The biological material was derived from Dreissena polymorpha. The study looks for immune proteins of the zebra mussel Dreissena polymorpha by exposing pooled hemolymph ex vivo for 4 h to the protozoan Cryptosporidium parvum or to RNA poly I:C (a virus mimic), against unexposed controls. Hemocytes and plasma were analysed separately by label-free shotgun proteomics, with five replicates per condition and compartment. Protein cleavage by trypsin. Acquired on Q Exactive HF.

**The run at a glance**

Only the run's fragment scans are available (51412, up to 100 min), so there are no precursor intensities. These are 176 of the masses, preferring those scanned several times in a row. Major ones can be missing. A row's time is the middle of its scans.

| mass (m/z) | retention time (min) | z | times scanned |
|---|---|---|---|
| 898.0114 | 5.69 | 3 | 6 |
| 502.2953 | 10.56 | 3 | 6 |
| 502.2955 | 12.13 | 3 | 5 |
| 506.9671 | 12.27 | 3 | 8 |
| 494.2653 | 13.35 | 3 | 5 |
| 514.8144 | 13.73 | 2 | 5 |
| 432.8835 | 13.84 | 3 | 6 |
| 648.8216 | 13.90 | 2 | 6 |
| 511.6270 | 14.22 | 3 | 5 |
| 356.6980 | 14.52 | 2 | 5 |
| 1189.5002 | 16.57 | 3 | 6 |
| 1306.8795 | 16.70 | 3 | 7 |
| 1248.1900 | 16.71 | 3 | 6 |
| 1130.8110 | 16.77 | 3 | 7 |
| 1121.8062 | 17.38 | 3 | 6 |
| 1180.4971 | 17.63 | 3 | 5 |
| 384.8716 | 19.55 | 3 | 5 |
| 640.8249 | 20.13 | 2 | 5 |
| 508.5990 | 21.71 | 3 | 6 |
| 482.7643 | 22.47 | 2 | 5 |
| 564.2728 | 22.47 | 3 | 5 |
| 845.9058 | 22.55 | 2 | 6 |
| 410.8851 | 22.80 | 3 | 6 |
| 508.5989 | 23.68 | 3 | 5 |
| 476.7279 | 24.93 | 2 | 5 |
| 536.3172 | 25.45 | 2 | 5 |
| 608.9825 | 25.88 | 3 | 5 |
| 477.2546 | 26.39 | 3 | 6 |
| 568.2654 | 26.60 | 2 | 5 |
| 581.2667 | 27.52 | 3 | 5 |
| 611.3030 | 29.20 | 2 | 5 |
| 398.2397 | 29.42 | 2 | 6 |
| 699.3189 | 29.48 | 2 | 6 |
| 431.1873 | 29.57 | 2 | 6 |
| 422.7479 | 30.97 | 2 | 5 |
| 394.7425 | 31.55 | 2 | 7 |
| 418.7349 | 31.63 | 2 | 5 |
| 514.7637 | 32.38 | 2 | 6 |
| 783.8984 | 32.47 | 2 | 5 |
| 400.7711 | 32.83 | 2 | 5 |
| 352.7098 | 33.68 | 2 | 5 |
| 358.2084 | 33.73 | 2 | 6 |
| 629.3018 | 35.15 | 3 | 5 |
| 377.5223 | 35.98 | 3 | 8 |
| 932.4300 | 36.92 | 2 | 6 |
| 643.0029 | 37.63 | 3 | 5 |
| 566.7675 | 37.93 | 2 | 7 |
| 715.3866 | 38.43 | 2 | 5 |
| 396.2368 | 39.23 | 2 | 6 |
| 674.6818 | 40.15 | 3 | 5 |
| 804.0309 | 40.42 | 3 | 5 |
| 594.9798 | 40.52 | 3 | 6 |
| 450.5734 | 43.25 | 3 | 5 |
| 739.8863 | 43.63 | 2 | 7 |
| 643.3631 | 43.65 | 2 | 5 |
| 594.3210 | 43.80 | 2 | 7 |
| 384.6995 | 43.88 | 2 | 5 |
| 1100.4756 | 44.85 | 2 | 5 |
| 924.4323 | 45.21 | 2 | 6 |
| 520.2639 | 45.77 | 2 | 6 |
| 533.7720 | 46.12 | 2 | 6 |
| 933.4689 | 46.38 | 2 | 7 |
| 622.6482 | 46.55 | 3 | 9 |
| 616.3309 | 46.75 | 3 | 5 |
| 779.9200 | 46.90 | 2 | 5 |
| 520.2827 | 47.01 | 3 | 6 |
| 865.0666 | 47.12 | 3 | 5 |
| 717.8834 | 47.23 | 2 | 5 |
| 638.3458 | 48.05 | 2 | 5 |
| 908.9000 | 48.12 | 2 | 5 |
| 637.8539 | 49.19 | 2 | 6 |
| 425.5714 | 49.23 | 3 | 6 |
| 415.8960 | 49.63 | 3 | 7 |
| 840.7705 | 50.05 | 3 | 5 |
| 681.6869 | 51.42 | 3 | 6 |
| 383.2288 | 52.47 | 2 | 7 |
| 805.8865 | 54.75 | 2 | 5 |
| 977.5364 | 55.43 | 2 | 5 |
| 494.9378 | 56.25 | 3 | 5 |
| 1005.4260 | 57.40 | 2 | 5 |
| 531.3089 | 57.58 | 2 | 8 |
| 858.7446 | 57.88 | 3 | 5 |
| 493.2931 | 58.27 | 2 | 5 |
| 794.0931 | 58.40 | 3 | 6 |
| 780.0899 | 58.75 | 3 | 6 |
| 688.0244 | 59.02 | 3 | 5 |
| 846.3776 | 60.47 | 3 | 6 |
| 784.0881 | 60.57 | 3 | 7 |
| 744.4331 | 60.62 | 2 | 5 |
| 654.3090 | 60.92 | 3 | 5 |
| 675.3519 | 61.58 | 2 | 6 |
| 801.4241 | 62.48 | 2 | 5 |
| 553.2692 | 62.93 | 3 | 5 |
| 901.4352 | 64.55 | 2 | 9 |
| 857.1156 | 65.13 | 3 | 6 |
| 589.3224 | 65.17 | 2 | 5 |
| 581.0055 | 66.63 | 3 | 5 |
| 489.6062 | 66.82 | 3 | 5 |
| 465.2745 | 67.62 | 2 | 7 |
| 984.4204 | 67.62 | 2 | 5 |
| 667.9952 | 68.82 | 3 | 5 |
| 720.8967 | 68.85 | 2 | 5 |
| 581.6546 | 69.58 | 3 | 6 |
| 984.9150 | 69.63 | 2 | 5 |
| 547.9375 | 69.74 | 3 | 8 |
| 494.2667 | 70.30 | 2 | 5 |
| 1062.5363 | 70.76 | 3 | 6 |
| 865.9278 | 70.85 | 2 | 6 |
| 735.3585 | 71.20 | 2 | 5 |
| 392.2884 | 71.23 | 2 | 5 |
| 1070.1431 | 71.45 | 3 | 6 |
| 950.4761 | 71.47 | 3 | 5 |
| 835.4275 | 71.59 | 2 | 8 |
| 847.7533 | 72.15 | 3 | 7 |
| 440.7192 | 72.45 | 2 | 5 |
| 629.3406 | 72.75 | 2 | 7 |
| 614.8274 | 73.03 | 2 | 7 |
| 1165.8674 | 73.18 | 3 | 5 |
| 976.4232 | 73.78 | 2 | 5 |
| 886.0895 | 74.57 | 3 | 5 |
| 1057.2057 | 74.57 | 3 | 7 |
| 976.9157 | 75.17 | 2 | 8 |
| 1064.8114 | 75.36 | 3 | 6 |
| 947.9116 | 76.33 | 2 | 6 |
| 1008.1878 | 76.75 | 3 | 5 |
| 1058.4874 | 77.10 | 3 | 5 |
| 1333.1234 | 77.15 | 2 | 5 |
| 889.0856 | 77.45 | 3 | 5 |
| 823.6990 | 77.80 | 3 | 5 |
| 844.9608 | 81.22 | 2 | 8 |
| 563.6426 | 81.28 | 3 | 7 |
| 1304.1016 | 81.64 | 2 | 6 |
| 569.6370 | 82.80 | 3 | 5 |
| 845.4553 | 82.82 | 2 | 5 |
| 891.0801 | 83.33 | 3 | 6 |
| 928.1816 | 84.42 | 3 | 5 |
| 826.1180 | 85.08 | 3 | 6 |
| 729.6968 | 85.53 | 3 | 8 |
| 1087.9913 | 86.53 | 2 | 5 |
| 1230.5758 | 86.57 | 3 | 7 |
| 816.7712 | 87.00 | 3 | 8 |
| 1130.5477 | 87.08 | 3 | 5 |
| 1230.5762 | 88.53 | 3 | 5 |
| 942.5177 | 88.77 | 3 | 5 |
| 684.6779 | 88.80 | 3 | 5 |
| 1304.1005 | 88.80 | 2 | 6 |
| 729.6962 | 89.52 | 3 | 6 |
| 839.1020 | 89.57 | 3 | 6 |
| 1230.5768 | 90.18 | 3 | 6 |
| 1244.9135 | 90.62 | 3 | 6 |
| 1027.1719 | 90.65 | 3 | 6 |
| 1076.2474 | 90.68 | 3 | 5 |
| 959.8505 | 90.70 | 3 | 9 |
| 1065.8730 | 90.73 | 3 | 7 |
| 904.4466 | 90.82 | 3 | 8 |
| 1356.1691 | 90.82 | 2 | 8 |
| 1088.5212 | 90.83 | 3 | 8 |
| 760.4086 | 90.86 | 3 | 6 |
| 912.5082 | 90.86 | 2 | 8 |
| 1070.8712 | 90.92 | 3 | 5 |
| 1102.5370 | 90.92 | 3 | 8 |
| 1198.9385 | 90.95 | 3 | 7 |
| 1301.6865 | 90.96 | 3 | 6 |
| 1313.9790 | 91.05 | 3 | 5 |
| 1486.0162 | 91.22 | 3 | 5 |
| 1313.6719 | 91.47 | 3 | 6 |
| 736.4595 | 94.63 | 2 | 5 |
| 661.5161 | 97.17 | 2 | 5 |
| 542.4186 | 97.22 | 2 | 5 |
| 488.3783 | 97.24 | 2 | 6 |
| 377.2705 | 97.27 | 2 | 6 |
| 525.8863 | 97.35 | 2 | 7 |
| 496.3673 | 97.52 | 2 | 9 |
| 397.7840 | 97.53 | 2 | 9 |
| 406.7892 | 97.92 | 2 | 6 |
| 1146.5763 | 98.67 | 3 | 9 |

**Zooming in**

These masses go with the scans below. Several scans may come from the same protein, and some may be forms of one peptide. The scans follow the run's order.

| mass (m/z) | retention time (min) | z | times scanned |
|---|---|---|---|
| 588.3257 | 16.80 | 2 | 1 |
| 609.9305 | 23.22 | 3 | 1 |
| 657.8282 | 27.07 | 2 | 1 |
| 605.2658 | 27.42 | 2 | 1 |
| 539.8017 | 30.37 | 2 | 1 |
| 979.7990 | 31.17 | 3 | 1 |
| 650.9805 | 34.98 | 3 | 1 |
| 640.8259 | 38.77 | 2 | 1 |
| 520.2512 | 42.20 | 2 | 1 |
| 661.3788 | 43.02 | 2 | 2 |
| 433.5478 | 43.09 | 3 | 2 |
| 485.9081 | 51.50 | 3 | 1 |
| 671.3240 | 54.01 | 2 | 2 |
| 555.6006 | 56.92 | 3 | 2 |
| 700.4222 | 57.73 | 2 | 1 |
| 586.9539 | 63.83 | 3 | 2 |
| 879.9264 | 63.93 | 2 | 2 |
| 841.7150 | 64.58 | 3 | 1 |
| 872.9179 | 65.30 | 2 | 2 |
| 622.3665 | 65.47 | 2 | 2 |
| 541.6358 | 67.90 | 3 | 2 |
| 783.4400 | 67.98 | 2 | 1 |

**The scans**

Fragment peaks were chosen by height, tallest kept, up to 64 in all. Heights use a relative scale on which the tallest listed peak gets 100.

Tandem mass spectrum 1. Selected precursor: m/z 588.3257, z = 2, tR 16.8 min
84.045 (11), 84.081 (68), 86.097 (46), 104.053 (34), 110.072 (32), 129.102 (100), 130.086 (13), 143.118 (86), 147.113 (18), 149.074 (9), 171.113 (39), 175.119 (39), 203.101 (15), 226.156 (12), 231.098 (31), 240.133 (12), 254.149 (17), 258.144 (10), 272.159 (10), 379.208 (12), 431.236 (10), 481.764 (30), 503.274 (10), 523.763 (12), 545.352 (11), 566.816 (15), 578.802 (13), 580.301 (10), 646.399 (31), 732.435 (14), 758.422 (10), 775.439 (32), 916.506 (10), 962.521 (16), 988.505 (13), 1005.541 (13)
Fragment ions: 143.118 a2; 84.081 imm(K-NH3); 86.097 imm(L/I); 175.119 y1; 171.113 b2; 775.439 y6; 646.399 y5; 231.098 int(TE); 254.149 b3-H2O; 203.101 int(TE-CO); 988.505 y8-NH3; 1005.541 y8; 545.352 y4; 84.045 imm(E-H2O); 758.422 y6-NH3; 503.274 y8²⁺; 272.159 b3
Candidate: GLTEETAK[+43.0058]KR [0.50]; else GLTEETAKK[+43.0058]R [0.35]
From: Large ribosomal subunit protein eL24 (DPMN_055315, A0A9D4CQJ4)

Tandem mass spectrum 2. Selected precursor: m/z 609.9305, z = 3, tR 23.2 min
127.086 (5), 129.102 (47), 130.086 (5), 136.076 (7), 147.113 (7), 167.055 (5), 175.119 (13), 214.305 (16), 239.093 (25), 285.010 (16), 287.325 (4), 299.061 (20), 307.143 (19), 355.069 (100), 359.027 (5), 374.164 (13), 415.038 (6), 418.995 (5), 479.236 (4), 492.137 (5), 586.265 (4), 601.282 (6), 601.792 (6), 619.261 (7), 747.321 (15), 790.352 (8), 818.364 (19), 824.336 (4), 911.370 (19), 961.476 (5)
Fragment ions: 129.102 y1-H2O; 307.143 y2; 818.364 b7; 911.370 y7; 747.321 b6; 374.164 b6²⁺; 619.261 b5; 147.113 y1; 130.086 y1-NH3; 492.137 int(SC[+57.0215]ED); 824.336 y6
Candidate: RTC[+57.0215]SNQAVSC[+57.0215]EDLC[+57.0215]K [0.99]
From: Uncharacterized protein (DPMN_105942, A0A9D4QJ72)

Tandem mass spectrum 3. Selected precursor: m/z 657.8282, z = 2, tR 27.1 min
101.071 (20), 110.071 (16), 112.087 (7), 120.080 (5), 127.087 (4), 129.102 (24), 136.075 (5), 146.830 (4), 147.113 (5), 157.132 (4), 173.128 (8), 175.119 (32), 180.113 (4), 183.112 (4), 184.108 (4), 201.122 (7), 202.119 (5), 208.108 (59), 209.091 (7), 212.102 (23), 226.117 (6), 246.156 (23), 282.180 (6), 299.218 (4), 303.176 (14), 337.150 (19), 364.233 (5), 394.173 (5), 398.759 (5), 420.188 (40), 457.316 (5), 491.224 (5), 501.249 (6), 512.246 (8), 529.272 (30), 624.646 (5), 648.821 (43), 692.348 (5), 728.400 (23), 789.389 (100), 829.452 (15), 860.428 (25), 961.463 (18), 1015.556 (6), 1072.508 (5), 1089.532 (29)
Fragment ions: 789.389 y7; 208.108 b2-H2O; 648.821 precursor-H2O²⁺; 175.119 y1; 529.272 y5; 1089.532 y10; 860.428 y8; 246.156 y2; 101.071 a1; 337.150 b3-NH3; 961.463 y9; 303.176 y3; 512.246 y5-NH3; 112.087 imm(R-NH3); 209.091 b2-NH3; 226.117 b2; 1072.508 y10-NH3; 136.075 imm(Y)
Candidate: QPQTAPYPEGAR [0.99]
From: ADAM10 endopeptidase (DPMN_033265, A0A9D4M5B7)

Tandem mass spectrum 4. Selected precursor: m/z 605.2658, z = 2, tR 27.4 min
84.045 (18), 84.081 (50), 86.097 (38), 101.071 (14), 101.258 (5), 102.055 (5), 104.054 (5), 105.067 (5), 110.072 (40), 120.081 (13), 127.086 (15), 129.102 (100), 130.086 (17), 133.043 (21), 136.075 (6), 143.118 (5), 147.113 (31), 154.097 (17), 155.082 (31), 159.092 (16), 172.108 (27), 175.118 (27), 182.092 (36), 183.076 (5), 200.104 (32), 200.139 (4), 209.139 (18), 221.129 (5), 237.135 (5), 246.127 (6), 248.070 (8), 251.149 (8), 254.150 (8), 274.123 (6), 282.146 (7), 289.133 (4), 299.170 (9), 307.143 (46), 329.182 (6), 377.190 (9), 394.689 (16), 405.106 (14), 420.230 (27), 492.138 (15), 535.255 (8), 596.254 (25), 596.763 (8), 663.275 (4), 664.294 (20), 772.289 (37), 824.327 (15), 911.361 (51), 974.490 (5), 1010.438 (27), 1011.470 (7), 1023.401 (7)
Against scan 2, the neutral mass is about 618.25 Da lighter. The peaks in common include that scan's y1, y2, y6 and y7.
Fragment ions: 129.102 y1-H2O; 911.361 y7; 84.081 imm(K-NH3); 307.143 y2; 86.097 imm(L/I); 772.289 b7-H2O; 182.092 b2-H2O; 200.104 b2; 147.113 y1; 420.230 y3; 1010.438 y8; 172.108 a2; 596.254 precursor-H2O²⁺; 133.043 imm(C(cam)); 664.294 y5; 84.045 imm(E-H2O); 130.086 y1-NH3; 492.138 int(SC[+57.0215]ED); 824.327 y6; 101.071 a1; 405.106 int(C[+57.0215]ED); 299.170 b3; 535.255 y4; 248.070 int(SC[+57.0215]); 282.146 b3-NH3; 246.127 int(LC[+57.0215]-CO); 274.123 int(LC[+57.0215]); 183.076 b2-NH3; 102.055 imm(E); 289.133 y2-H2O
Candidate: QAVSC[+57.0215]EDLC[+57.0215]K [0.99]
From: Uncharacterized protein (DPMN_105942, A0A9D4QJ72)

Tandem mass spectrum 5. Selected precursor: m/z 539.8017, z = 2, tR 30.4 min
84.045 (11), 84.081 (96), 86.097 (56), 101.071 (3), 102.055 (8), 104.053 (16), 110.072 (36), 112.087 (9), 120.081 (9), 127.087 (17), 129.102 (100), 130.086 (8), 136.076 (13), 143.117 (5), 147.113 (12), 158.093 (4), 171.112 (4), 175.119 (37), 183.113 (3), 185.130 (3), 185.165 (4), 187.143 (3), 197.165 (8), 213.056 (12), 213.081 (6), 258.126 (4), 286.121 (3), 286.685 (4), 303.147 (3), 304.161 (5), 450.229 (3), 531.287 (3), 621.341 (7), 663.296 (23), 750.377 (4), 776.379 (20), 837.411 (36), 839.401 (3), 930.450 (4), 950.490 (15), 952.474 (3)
Fragment ions: 84.081 imm(K-NH3); 86.097 imm(L/I); 175.119 y1; 837.411 y7; 104.053 imm(M); 950.490 y8; 84.045 imm(E-H2O); 112.087 imm(R-NH3); 102.055 imm(E); 621.341 y5; 750.377 y6; 158.093 y1-NH3; 531.287 precursor-NH3²⁺
Candidate: KLSETMTLR [0.90]
From: ADAM10 endopeptidase (DPMN_033265, A0A9D4M5B7)

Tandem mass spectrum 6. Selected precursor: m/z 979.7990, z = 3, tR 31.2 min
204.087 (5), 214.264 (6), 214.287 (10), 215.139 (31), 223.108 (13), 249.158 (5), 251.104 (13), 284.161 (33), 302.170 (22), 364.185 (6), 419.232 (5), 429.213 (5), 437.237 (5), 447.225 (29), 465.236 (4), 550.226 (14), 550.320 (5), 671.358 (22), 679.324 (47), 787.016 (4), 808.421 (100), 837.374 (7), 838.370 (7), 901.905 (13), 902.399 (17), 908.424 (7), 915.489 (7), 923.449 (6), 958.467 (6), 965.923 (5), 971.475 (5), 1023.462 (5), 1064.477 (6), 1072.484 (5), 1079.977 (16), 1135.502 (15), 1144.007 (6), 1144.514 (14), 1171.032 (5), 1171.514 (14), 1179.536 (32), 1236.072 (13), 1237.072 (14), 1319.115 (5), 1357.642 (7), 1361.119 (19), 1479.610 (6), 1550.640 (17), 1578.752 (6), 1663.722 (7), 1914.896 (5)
Fragment ions: no ion series assigned
Candidate: unassigned

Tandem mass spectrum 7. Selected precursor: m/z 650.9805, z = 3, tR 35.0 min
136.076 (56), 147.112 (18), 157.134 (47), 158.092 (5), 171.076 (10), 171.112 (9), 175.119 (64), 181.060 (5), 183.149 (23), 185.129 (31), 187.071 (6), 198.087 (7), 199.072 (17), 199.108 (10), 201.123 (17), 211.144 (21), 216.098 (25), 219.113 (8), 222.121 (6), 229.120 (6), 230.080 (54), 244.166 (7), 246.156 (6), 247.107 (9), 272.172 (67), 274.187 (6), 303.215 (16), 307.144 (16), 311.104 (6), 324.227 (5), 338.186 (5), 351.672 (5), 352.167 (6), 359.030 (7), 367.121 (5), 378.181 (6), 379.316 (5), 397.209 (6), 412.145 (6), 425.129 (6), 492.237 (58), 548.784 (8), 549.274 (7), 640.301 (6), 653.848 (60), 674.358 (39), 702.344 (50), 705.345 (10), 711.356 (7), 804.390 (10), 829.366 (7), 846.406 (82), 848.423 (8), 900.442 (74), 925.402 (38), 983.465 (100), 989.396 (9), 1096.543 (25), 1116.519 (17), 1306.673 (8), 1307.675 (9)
Fragment ions: 983.465 y9; 846.406 y8; 175.119 y1; 653.848 y12²⁺; 492.237 y9²⁺; 674.358 y6; 216.098 b2; 1096.543 y10; 183.149 int(PL-CO); 211.144 int(PL); 199.072 b2-NH3; 804.390 y15²⁺; 171.112 int(AV); 711.356 y13²⁺; 198.087 b2-H2O; 187.071 int(DA); 274.187 y2; 397.209 int(ADPL); 158.092 y1-NH3; 324.227 int(PLI)
Candidate: TNQDADPLIHGDSQNAVR [0.75]; else none of these [0.25]

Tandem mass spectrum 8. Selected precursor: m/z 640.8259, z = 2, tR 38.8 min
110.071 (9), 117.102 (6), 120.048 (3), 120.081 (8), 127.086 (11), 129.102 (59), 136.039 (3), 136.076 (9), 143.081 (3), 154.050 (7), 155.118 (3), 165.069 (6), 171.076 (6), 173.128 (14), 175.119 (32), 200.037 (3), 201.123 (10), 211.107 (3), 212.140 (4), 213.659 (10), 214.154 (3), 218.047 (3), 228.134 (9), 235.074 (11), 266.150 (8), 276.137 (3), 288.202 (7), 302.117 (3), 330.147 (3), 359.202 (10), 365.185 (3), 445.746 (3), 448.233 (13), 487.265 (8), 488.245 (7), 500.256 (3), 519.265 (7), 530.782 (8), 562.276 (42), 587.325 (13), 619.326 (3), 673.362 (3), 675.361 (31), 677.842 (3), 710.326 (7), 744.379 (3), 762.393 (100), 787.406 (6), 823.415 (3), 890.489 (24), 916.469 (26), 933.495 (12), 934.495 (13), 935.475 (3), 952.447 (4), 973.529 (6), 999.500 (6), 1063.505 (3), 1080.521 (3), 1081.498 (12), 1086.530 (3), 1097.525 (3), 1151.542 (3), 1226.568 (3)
Fragment ions: 762.393 y6; 562.276 y4; 175.119 y1; 675.361 y5; 916.469 y7-NH3; 173.128 a2; 448.233 y3; 934.495 y7+i; 933.495 y7; 235.074 int(SM[+15.9949]); 201.123 b2; 228.134 int(IN); 288.202 y2; 330.147 b3-H2O; 744.379 y6-H2O; 1063.505 y8-NH3; 1080.521 y8
Candidate: LSM[+15.9949]K[+43.0058]SINC[+57.0215]IR [0.90]
From: Galectin (DPMN_087444, A0A9D4KST6)

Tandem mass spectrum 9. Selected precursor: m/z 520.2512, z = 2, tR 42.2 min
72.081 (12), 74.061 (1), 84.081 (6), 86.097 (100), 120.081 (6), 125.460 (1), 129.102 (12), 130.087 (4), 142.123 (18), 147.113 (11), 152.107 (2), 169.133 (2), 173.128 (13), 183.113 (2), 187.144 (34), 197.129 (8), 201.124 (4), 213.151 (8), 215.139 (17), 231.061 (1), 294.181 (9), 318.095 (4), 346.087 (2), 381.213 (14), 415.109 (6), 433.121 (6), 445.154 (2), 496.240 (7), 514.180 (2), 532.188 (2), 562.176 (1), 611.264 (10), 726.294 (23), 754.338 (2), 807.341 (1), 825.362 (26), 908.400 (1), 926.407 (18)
Fragment ions: 86.097 imm(L/I); 187.144 a2; 825.362 y7; 726.294 y6; 926.407 y8; 215.139 b2; 381.213 y3; 173.128 int(TV-CO); 129.102 y1-H2O; 72.081 imm(V); 147.113 y1; 611.264 y5; 294.181 y2; 197.129 b2-H2O; 496.240 y4; 84.081 imm(K-NH3); 120.081 imm(F); 433.121 int(DDDS); 201.124 int(TV); 318.095 int(DDS); 130.087 y1-NH3; 346.087 int(DDD); 445.154 int(VDDD); 183.113 int(TV-H2O); 231.061 int(DD); 908.400 y8-H2O; 74.061 imm(T)
Candidate: ITVDDDSFK [0.99]
From: Galectin (DPMN_087444, A0A9D4KST6)

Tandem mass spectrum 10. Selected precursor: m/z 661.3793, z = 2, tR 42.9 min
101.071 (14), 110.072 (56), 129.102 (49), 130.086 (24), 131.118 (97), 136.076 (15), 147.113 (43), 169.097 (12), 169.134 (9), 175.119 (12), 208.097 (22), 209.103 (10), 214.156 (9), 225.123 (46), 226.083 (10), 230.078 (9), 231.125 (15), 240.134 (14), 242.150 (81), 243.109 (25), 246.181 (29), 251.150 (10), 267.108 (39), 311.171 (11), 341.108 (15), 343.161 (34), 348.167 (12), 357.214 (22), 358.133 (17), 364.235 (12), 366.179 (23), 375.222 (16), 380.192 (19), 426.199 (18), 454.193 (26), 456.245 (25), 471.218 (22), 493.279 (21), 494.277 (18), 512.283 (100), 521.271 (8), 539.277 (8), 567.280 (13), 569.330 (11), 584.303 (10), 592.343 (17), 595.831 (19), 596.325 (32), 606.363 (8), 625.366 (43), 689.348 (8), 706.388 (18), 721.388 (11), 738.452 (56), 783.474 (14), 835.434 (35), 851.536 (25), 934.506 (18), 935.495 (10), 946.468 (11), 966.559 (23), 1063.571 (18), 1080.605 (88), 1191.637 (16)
Fragment ions: 512.283 y4; 1080.605 y9; 242.150 b2; 110.072 imm(H); 738.452 y6; 129.102 y1-H2O; 225.123 b2-NH3; 147.113 y1; 625.366 y5; 267.108 int(HE); 343.161 int(NDI); 596.325 y10-NH3²⁺; 246.181 y2; 454.193 b4-NH3; 243.109 int(QN); 456.245 int(NDIL); 851.536 y7; 130.086 y1-NH3; 966.559 y8; 366.179 int(HEV); 357.214 y3-H2O; 471.218 b4; 493.279 int(LIHE); 595.831 y10-H2O²⁺; 380.192 int(IHE); 1063.571 y9-NH3; 494.277 y4-H2O; 358.133 int(QND); 1191.637 y10-NH3; 375.222 y3; 101.071 imm(Q); 567.280 b5-NH3; 364.235 int(LIH); 348.167 int(HEV-H2O); 251.150 int(IH); 584.303 b5; 214.156 a2; 230.078 int(ND)
Candidate: IQNDILIHEVK [0.99]
From: Galectin (DPMN_087444, A0A9D4KST6)

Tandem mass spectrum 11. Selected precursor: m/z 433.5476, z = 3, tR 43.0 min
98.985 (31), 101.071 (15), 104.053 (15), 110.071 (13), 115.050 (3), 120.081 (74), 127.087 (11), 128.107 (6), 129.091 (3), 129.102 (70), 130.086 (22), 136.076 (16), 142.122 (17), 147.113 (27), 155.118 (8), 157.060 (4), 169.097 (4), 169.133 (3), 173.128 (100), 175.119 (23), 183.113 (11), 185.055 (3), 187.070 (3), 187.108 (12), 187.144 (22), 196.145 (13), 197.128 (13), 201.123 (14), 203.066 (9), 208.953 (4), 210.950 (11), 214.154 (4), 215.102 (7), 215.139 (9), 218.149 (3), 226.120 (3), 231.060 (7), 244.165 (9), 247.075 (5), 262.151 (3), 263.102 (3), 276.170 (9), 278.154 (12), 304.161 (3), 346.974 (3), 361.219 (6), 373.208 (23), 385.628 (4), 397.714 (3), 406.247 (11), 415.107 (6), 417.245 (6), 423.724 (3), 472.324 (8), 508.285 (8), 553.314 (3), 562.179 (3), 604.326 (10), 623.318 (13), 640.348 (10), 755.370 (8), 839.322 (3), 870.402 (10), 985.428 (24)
Compared with scan 9, the neutral mass is about 259.13 Da heavier. Recurring here: scan 9's b2 and y1. Moved by the same mass: scan 9's y2 to 553.314 (y4 here), y3 to 640.348 (y5 here), y4 to 755.370 (y6 here), y5 to 870.402 (y7 here), y6 to 985.428 (y8 here).
Fragment ions: 120.081 imm(F); 129.102 y1-H2O; 147.113 y1; 985.428 y8; 130.086 y1-NH3; 187.144 a2; 104.053 imm(M); 623.318 y5-NH3; 197.128 b2-H2O; 278.154 y2; 406.247 y3; 870.402 y7; 640.348 y5; 215.139 b2; 755.370 y6; 553.314 y4
Candidate: ITVDDDSFKMK [0.99]
From: Galectin (DPMN_087444, A0A9D4KST6)

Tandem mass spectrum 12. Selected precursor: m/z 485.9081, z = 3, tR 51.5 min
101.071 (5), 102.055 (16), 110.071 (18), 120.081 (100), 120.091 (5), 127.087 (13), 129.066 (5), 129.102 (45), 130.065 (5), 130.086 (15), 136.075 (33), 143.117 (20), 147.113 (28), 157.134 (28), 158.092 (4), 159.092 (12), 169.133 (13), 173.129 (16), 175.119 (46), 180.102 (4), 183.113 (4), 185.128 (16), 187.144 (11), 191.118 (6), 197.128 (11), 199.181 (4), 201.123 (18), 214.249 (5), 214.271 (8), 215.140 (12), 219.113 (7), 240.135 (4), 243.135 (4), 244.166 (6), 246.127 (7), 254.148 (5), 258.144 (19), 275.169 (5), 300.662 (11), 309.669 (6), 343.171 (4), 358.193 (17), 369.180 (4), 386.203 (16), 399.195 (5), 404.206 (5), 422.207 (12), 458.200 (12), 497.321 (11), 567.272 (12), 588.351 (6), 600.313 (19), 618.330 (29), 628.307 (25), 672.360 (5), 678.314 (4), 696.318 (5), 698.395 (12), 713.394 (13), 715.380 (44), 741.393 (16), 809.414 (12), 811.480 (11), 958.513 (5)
Fragment ions: 120.081 imm(F); 129.102 y1-H2O; 136.075 imm(Y); 147.113 y1; 258.144 y2-NH3; 102.055 imm(E); 386.203 y3-H2O; 130.086 y1-NH3; 809.414 y6; 567.272 y4; 399.195 b4; 275.169 y2; 696.318 y5; 404.206 y3; 101.071 imm(Q); 678.314 y5-H2O
Candidate: VNGQTFLEYEQK [0.99]
From: Galectin (DPMN_087444, A0A9D4KST6)

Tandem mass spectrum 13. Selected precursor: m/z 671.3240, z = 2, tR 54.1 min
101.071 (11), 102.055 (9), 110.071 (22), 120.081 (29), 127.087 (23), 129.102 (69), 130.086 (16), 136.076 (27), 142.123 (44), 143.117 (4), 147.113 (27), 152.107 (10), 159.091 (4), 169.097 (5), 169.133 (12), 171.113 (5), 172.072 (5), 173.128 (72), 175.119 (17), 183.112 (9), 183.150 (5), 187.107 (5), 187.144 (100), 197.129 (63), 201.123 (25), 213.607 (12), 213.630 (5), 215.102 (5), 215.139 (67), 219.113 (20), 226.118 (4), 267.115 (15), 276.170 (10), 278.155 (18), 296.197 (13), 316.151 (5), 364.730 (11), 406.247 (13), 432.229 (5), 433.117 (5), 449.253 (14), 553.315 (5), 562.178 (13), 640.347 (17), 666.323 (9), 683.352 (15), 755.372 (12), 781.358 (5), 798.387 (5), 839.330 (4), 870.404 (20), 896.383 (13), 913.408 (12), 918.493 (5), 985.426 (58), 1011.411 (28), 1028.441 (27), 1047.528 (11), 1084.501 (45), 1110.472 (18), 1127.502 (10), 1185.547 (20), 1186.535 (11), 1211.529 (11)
Against scan 11, this peptide measures about 43.01 Da heavier. Shared peaks include scan 11's b2, y1 and y2. Moved by the same mass: scan 11's y3 to 449.253, y5 to 683.352, y6 to 798.387, y7 to 913.408, y8 to 1028.441.
Fragment ions: 187.144 a2; 173.128 int(TV-CO); 129.102 y1-H2O; 215.139 b2; 197.129 b2-H2O; 120.081 imm(F); 1011.411 y8-NH3; 147.113 y1; 1028.441 y8; 201.123 int(TV); 278.155 y2; 1110.472 y9-NH3; 130.086 y1-NH3; 683.352 y5; 449.253 y3; 296.197 b3-H2O; 896.383 y7-NH3; 913.408 y7; 1211.529 y10-NH3; 1127.502 y9; 666.323 y5-NH3; 183.112 int(TV-H2O); 316.151 int(TVD); 215.102 int(VD); 798.387 y6; 187.107 int(VD-CO); 781.358 y6-NH3; 433.117 int(DDDS); 432.229 y3-NH3
Candidate: ITVDDDSFK[+43.0058]MK [0.80]; else none of these [0.20]
From: Galectin (DPMN_087444, A0A9D4KST6), if the peptide is right

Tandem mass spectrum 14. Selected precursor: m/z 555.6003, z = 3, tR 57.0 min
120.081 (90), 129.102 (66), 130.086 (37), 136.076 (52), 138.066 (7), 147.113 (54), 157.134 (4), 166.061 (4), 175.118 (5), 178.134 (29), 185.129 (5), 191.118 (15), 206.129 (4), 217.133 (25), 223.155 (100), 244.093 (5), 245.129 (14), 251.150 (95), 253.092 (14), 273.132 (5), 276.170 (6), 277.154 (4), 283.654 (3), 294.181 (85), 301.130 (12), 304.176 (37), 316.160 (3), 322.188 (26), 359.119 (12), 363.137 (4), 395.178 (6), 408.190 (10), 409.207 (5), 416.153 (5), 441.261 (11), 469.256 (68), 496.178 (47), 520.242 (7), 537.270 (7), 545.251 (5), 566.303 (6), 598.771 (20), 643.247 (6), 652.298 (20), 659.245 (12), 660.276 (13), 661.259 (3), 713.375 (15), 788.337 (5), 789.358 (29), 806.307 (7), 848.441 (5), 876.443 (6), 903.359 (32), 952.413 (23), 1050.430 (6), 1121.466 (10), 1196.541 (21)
Fragment ions: 223.155 a2; 251.150 b2; 120.081 imm(F); 294.181 y2; 469.256 b4; 129.102 y1-H2O; 147.113 y1; 136.076 imm(Y); 496.178 int(HDQD); 130.086 y1-NH3; 304.176 b3-H2O; 789.358 y6; 322.188 b3; 217.133 int(FP-CO); 952.413 y7; 1196.541 y9; 652.298 y5; 598.771 y9²⁺; 713.375 b6; 245.129 int(FP); 253.092 int(HD); 660.276 int(PFYHD); 359.119 int(DQD); 301.130 int(YH); 441.261 a4; 408.190 int(PFY); 537.270 y4; 520.242 y4-NH3; 566.303 b5; 876.443 b7; 276.170 y2-H2O; 395.178 y6²⁺; 545.251 int(PFYH); 409.207 y3; 788.337 int(PFYHDQ); 185.129 int(LA); 416.153 int(YHD); 848.441 a7; 273.132 int(YH-CO); 244.093 int(DQ); 277.154 y2-NH3; 157.134 int(LA-CO); 283.654 b5²⁺
Candidate: HLAFPFYHDQDFK [0.99]
From: Galectin (DPMN_087444, A0A9D4KST6)

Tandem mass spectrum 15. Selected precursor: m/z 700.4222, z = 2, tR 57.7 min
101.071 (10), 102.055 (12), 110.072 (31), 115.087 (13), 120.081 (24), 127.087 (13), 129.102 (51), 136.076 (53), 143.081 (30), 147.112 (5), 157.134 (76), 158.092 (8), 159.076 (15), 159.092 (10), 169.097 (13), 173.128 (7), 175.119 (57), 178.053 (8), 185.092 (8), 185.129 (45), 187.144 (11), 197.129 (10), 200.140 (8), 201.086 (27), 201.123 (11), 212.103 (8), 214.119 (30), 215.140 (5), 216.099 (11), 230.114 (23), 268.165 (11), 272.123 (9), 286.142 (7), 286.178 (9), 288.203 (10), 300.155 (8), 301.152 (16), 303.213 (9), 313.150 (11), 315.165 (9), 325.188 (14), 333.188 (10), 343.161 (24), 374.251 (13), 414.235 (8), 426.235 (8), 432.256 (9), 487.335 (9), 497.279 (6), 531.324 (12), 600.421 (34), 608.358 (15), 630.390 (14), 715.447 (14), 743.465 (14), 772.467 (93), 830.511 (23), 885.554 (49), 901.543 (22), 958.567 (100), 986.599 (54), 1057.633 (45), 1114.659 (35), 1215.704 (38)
Fragment ions: 772.467 y7; 157.134 a2; 175.119 y1; 986.599 y9; 885.554 y8; 1057.633 y10; 185.129 b2; 1215.704 y12; 1114.659 y11; 600.421 y5; 230.114 int(TGA); 608.358 y12²⁺; 159.076 int(TG); 715.447 y6; 325.188 b4-H2O; 374.251 y3; 187.144 int(IT-CO); 268.165 b3-H2O; 197.129 int(IT-H2O); 487.335 y4; 286.178 b3; 303.213 y2; 212.103 int(TGA-H2O); 158.092 y1-NH3; 414.235 b5; 200.140 int(AK); 286.142 int(LGD); 215.140 int(IT)
Candidate: AITGATLGDIIAKR [0.90]
From: Large ribosomal subunit protein eL24 (DPMN_055315, A0A9D4CQJ4)
Probably co-isolated: AAAEVGASLVVVGTR (2+), giving 143.081 b2; 214.119 b3; 333.188 y3; 343.161 b4; 432.256 y4; 531.324 y5; 630.390 y6; 830.511 y8; 901.543 y9; 958.567 y10

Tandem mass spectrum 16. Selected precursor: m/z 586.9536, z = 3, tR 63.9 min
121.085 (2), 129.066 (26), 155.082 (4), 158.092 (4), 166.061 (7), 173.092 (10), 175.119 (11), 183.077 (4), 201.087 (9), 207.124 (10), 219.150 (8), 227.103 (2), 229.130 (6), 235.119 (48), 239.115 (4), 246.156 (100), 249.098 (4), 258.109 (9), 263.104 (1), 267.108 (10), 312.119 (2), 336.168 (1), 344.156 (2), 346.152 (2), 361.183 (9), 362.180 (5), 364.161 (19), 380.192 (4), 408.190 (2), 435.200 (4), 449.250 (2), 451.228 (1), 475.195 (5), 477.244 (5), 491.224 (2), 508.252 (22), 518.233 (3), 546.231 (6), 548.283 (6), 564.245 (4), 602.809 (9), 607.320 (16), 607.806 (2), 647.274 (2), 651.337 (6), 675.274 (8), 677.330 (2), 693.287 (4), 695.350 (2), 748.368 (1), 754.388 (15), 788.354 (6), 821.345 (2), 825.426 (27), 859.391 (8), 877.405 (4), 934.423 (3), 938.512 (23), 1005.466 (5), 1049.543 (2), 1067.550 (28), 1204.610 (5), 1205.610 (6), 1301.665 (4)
Fragment ions: no ion series assigned
Candidate: unknown

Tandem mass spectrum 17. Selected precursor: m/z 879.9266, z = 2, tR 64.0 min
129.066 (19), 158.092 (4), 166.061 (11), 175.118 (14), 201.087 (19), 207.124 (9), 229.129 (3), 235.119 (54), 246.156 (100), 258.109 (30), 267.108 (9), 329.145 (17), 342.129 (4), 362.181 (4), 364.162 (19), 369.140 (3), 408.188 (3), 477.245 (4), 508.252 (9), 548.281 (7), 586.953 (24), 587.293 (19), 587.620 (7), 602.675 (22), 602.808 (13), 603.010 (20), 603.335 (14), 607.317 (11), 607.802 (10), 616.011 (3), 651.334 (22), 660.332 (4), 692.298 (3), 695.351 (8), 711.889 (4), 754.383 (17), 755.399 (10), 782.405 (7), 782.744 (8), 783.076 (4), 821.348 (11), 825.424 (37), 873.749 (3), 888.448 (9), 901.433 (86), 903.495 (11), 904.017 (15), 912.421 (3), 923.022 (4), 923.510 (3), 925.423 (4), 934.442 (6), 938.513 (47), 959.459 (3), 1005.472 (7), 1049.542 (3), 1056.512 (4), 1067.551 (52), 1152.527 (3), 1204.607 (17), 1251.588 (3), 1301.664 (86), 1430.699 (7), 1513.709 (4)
Fragment ions: no ion series assigned
Candidate: no reliable match

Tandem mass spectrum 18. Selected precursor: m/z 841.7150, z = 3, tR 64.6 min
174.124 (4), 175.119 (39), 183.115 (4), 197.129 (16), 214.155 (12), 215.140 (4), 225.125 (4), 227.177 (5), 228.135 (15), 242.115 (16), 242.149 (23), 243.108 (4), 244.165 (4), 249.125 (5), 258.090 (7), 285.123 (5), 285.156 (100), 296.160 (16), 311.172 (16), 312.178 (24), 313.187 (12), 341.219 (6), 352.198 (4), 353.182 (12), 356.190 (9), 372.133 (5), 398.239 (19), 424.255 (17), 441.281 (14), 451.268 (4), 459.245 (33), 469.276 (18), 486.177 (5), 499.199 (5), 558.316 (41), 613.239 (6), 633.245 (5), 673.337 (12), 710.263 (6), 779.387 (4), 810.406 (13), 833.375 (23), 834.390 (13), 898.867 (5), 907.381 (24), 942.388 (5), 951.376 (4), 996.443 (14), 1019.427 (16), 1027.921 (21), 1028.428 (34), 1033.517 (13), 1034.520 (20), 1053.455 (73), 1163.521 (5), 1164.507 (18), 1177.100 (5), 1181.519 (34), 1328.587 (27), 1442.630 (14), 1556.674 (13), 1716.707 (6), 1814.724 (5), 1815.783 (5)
Fragment ions: 285.156 b3; 1053.455 y8; 558.316 y4; 175.119 y1; 1181.519 y9; 1028.428 y17²⁺+i; 459.245 y3; 1328.587 y10; 312.178 y2; 907.381 y14²⁺; 833.375 y6; 242.149 int(QL); 1027.921 y17²⁺; 398.239 b4; 469.276 b5; 1019.427 y17-NH3²⁺; 242.115 int(PGS); 228.135 int(VQ); 996.443 y7; 1442.630 y11; 441.281 a5; 1556.674 y12; 214.155 int(QL-CO); 313.187 int(QLA); 673.337 y5; 258.090 int(PC[+57.0215]); 613.239 int(PGSPC[+57.0215]N); 341.219 int(VQL); 1716.707 y13; 372.133 int(PC[+57.0215]N); 499.199 int(PGSPC[+57.0215]); 486.177 int(PC[+57.0215]NN); 898.867 y14-NH3²⁺; 942.388 y15-NH3²⁺; 1163.521 y9-H2O; 633.245 int(PC[+57.0215]NNF); 451.268 b5-H2O
Candidate: GVQLAPGSPC[+57.0215]NNFQGYC[+57.0215]DVFHR [0.99]
From: ADAM10 endopeptidase (DPMN_033265, A0A9D4M5B7)

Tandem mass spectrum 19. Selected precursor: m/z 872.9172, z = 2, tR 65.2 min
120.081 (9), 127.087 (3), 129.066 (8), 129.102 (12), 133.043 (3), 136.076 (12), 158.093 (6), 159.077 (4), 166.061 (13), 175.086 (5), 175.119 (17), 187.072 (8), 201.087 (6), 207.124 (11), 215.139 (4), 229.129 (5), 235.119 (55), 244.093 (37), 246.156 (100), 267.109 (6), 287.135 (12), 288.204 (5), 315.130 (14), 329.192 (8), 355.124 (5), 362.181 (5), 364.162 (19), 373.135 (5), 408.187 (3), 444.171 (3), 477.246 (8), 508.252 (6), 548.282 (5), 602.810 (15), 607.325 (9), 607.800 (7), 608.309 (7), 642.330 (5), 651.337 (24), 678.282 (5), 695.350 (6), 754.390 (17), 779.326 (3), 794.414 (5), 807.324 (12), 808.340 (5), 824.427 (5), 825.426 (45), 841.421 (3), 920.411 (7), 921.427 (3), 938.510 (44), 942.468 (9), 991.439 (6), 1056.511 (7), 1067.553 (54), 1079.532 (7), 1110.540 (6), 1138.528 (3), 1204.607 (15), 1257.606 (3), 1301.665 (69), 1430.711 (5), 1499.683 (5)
Fragment ions: 246.156 y2; 1301.665 y11; 235.119 int(PH); 1067.553 y9; 825.426 y7; 938.510 y8; 244.093 b3; 651.337 y11²⁺; 364.162 int(EPH); 175.119 y1; 754.390 y6; 602.810 y10²⁺; 1204.607 y10; 315.130 b4; 287.135 a4; 807.324 b8; 207.124 int(PH-CO); 120.081 imm(F); 607.325 y5; 187.072 int(AD); 477.246 int(PHEI); 129.066 b2; 920.411 b9; 158.093 y1-NH3; 508.252 y4; 695.350 int(PHEIAF); 267.109 int(HE); 201.087 int(AE); 548.282 int(PHEIA); 642.330 y11-H2O²⁺; 229.129 y2-NH3; 1499.683 b14; 678.282 b7; 1430.711 y12; 159.077 int(AD-CO); 1138.528 b11; 444.171 b5
Candidate: GADAEPHEIAFVFDAR [0.99]
From: Galectin (DPMN_087444, A0A9D4KST6)

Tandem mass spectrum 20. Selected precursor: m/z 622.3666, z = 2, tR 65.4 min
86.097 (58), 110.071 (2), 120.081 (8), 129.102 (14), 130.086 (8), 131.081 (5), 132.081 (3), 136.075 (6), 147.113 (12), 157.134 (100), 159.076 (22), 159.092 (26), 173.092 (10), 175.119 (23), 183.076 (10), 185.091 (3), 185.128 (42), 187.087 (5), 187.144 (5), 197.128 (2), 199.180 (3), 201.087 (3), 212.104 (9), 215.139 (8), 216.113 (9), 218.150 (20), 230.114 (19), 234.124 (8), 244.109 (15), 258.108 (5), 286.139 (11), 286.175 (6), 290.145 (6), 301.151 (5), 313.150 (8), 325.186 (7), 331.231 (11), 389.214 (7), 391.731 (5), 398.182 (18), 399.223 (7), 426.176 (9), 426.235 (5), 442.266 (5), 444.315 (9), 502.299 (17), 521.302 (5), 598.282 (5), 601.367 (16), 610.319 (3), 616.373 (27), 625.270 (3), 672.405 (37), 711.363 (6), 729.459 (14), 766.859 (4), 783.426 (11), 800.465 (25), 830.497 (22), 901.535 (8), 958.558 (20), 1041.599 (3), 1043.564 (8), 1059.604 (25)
Relative to scan 15, this peptide measures about 156.11 Da lighter. Recurring here: that scan's b2 and b3. Moved by the same mass: that scan's y4 to 331.231 (y3 here), y5 to 444.315 (y4 here), y9 to 830.497 (y8 here), y10 to 901.535 (y9 here), y11 to 958.558 (y10 here).
Fragment ions: 157.134 a2; 86.097 imm(L/I); 185.128 b2; 1059.604 y11; 159.076 int(TG); 830.497 y8; 218.150 y2; 958.558 y10; 230.114 int(TGA); 129.102 y1-H2O; 147.113 y1; 286.139 int(LGD); 331.231 y3; 173.092 int(AT); 444.315 y4; 212.104 int(TGA-H2O); 130.086 y1-NH3; 901.535 y9; 215.139 int(IT); 399.223 int(LGDI); 325.186 b4-H2O; 286.175 b3; 131.081 int(TG-CO); 521.302 y11-H2O²⁺; 187.144 int(IT-CO); 442.266 y9-H2O²⁺; 1041.599 y11-H2O; 197.128 int(IT-H2O)
Candidate: AITGATLGDIIAK [0.99]
From: Large ribosomal subunit protein eL24 (DPMN_055315, A0A9D4CQJ4)
Probably co-isolated: EAGWQAVLVDR (2+), giving 175.119 y1; 201.087 b2; 258.108 b3; 290.145 y2; 389.214 y3; 502.299 y4; 601.367 y5; 672.405 y6; 800.465 y7; 1043.564 y9

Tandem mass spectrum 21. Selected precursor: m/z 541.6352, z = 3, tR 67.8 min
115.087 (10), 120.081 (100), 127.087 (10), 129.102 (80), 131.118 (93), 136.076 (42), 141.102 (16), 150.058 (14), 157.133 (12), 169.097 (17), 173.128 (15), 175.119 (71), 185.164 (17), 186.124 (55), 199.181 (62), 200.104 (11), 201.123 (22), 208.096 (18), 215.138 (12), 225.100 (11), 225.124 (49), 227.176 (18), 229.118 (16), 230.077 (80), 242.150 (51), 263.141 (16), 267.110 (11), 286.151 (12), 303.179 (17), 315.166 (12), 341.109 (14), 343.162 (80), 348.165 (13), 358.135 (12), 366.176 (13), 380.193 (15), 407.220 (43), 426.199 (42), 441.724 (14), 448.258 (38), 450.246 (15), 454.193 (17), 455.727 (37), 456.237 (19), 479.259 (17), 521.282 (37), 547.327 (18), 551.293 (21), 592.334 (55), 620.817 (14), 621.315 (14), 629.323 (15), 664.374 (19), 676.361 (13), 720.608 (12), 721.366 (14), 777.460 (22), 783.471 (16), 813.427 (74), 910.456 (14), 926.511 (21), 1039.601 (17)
Against scan 10, the neutral mass is about 301.14 Da heavier. The peaks in common include scan 10's b2. Moved by the same mass: scan 10's y1 to 448.258 (y3 here), y2 to 547.327 (y4 here), y4 to 813.427 (y6 here), y5 to 926.511 (y7 here), y6 to 1039.601 (y8 here).
Fragment ions: 343.162 int(NDI); 813.427 y6; 242.150 b2; 225.124 b2-NH3; 407.220 y6²⁺; 448.258 y3; 551.293 int(HEVK[+57.0215]); 926.511 y7; 547.327 y4; 454.193 b4-NH3; 479.259 int(IHEV); 1039.601 y8; 263.141 y2; 380.193 int(IHE); 150.058 y1; 366.176 int(HEV); 348.165 int(HEV-H2O); 358.135 int(QND)
Candidate: IQNDILIHEVK[+57.0215]LM [0.90]
From: Galectin (DPMN_087444, A0A9D4KST6)

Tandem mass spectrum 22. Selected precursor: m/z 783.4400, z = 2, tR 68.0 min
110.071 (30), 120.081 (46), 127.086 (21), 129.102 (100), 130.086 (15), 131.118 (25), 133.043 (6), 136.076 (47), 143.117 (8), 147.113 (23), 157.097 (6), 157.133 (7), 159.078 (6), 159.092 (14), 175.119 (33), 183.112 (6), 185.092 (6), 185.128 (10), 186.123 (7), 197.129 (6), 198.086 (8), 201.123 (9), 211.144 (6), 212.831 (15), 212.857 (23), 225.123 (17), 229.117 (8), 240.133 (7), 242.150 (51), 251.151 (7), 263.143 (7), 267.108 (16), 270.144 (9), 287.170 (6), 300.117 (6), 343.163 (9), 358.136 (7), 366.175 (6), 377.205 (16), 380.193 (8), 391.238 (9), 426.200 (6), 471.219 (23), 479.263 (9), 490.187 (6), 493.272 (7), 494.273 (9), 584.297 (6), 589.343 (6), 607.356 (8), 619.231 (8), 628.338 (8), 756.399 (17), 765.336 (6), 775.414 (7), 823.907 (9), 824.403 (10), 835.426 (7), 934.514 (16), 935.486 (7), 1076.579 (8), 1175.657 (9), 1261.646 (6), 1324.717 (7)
Relative to scan 21, this peptide measures about 57.02 Da lighter. Shared peaks include that scan's b2 and y2. Moved by the same mass: scan 21's y3 to 391.238, y6 to 756.399.
Fragment ions: 242.150 b2; 110.071 imm(H); 471.219 b4; 225.123 b2-NH3; 756.399 y6; 479.263 int(IHEV); 391.238 y3; 343.163 int(NDI); 494.273 int(HEVK); 1175.657 b10; 380.193 int(IHE); 1076.579 b9; 1324.717 y11; 358.136 int(QND); 263.143 y2; 584.297 b5; 366.175 int(HEV)
Candidate: IQNDILIHEVKLM [0.99]
From: Galectin (DPMN_087444, A0A9D4KST6)

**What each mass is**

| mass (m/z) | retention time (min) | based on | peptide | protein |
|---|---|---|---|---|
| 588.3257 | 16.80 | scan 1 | GLTEETAK[+43.0058]KR (site uncertain) | Large ribosomal subunit protein eL24 (A0A9D4CQJ4) |
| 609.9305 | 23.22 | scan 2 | RTC[+57.0215]SNQAVSC[+57.0215]EDLC[+57.0215]K | Uncharacterized protein (A0A9D4QJ72) |
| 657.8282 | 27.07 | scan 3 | QPQTAPYPEGAR | ADAM10 endopeptidase (A0A9D4M5B7) |
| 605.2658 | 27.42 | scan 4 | QAVSC[+57.0215]EDLC[+57.0215]K | Uncharacterized protein (A0A9D4QJ72) |
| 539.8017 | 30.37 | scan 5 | KLSETMTLR | ADAM10 endopeptidase (A0A9D4M5B7) |
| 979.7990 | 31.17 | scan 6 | no label | - |
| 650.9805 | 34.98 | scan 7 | TNQDADPLIHGDSQNAVR (uncertain) | - |
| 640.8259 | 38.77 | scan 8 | LSM[+15.9949]K[+43.0058]SINC[+57.0215]IR | Galectin (A0A9D4KST6) |
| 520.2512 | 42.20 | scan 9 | ITVDDDSFK | Galectin (A0A9D4KST6) |
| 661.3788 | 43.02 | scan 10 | IQNDILIHEVK | Galectin (A0A9D4KST6) |
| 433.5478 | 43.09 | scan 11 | ITVDDDSFKMK | Galectin (A0A9D4KST6) |
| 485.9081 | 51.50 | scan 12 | VNGQTFLEYEQK | Galectin (A0A9D4KST6) |
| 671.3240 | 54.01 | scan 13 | ITVDDDSFK[+43.0058]MK (uncertain) | Galectin (A0A9D4KST6), if the peptide is right |
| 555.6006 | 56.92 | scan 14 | HLAFPFYHDQDFK | Galectin (A0A9D4KST6) |
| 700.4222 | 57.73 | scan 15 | AITGATLGDIIAKR | Large ribosomal subunit protein eL24 (A0A9D4CQJ4) |
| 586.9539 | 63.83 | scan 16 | no label | - |
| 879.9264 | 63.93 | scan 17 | no label | - |
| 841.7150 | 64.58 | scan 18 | GVQLAPGSPC[+57.0215]NNFQGYC[+57.0215]DVFHR | ADAM10 endopeptidase (A0A9D4M5B7) |
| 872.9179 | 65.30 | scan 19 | GADAEPHEIAFVFDAR | Galectin (A0A9D4KST6) |
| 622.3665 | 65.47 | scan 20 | AITGATLGDIIAK | Large ribosomal subunit protein eL24 (A0A9D4CQJ4) |
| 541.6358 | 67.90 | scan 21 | IQNDILIHEVK[+57.0215]LM | Galectin (A0A9D4KST6) |
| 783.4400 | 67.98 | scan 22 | IQNDILIHEVKLM | Galectin (A0A9D4KST6) |

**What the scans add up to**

- Scans 1, 15 and 20: 3 peptides of Large ribosomal subunit protein eL24 (DPMN_055315, A0A9D4CQJ4). These scans cover residues 62-71 and 81-94 of its 154 residues.
- Scans 2 and 4: 2 peptides of Uncharacterized protein (DPMN_105942, A0A9D4QJ72). These scans cover residues 259-273 of its 328 residues.
- Scans 3, 5 and 18: 3 peptides of ADAM10 endopeptidase (DPMN_033265, A0A9D4M5B7). These scans cover residues 720-741, 812-820 and 831-842 of its 895 residues.
- Scans 8, 9, 10, 11, 12, 14, 19, 21 and 22: 8 peptides of Galectin (DPMN_087444, A0A9D4KST6). These scans cover residues 44-59, 86-98 and 101-146 of its 146 residues. Scan 13 may belong here too.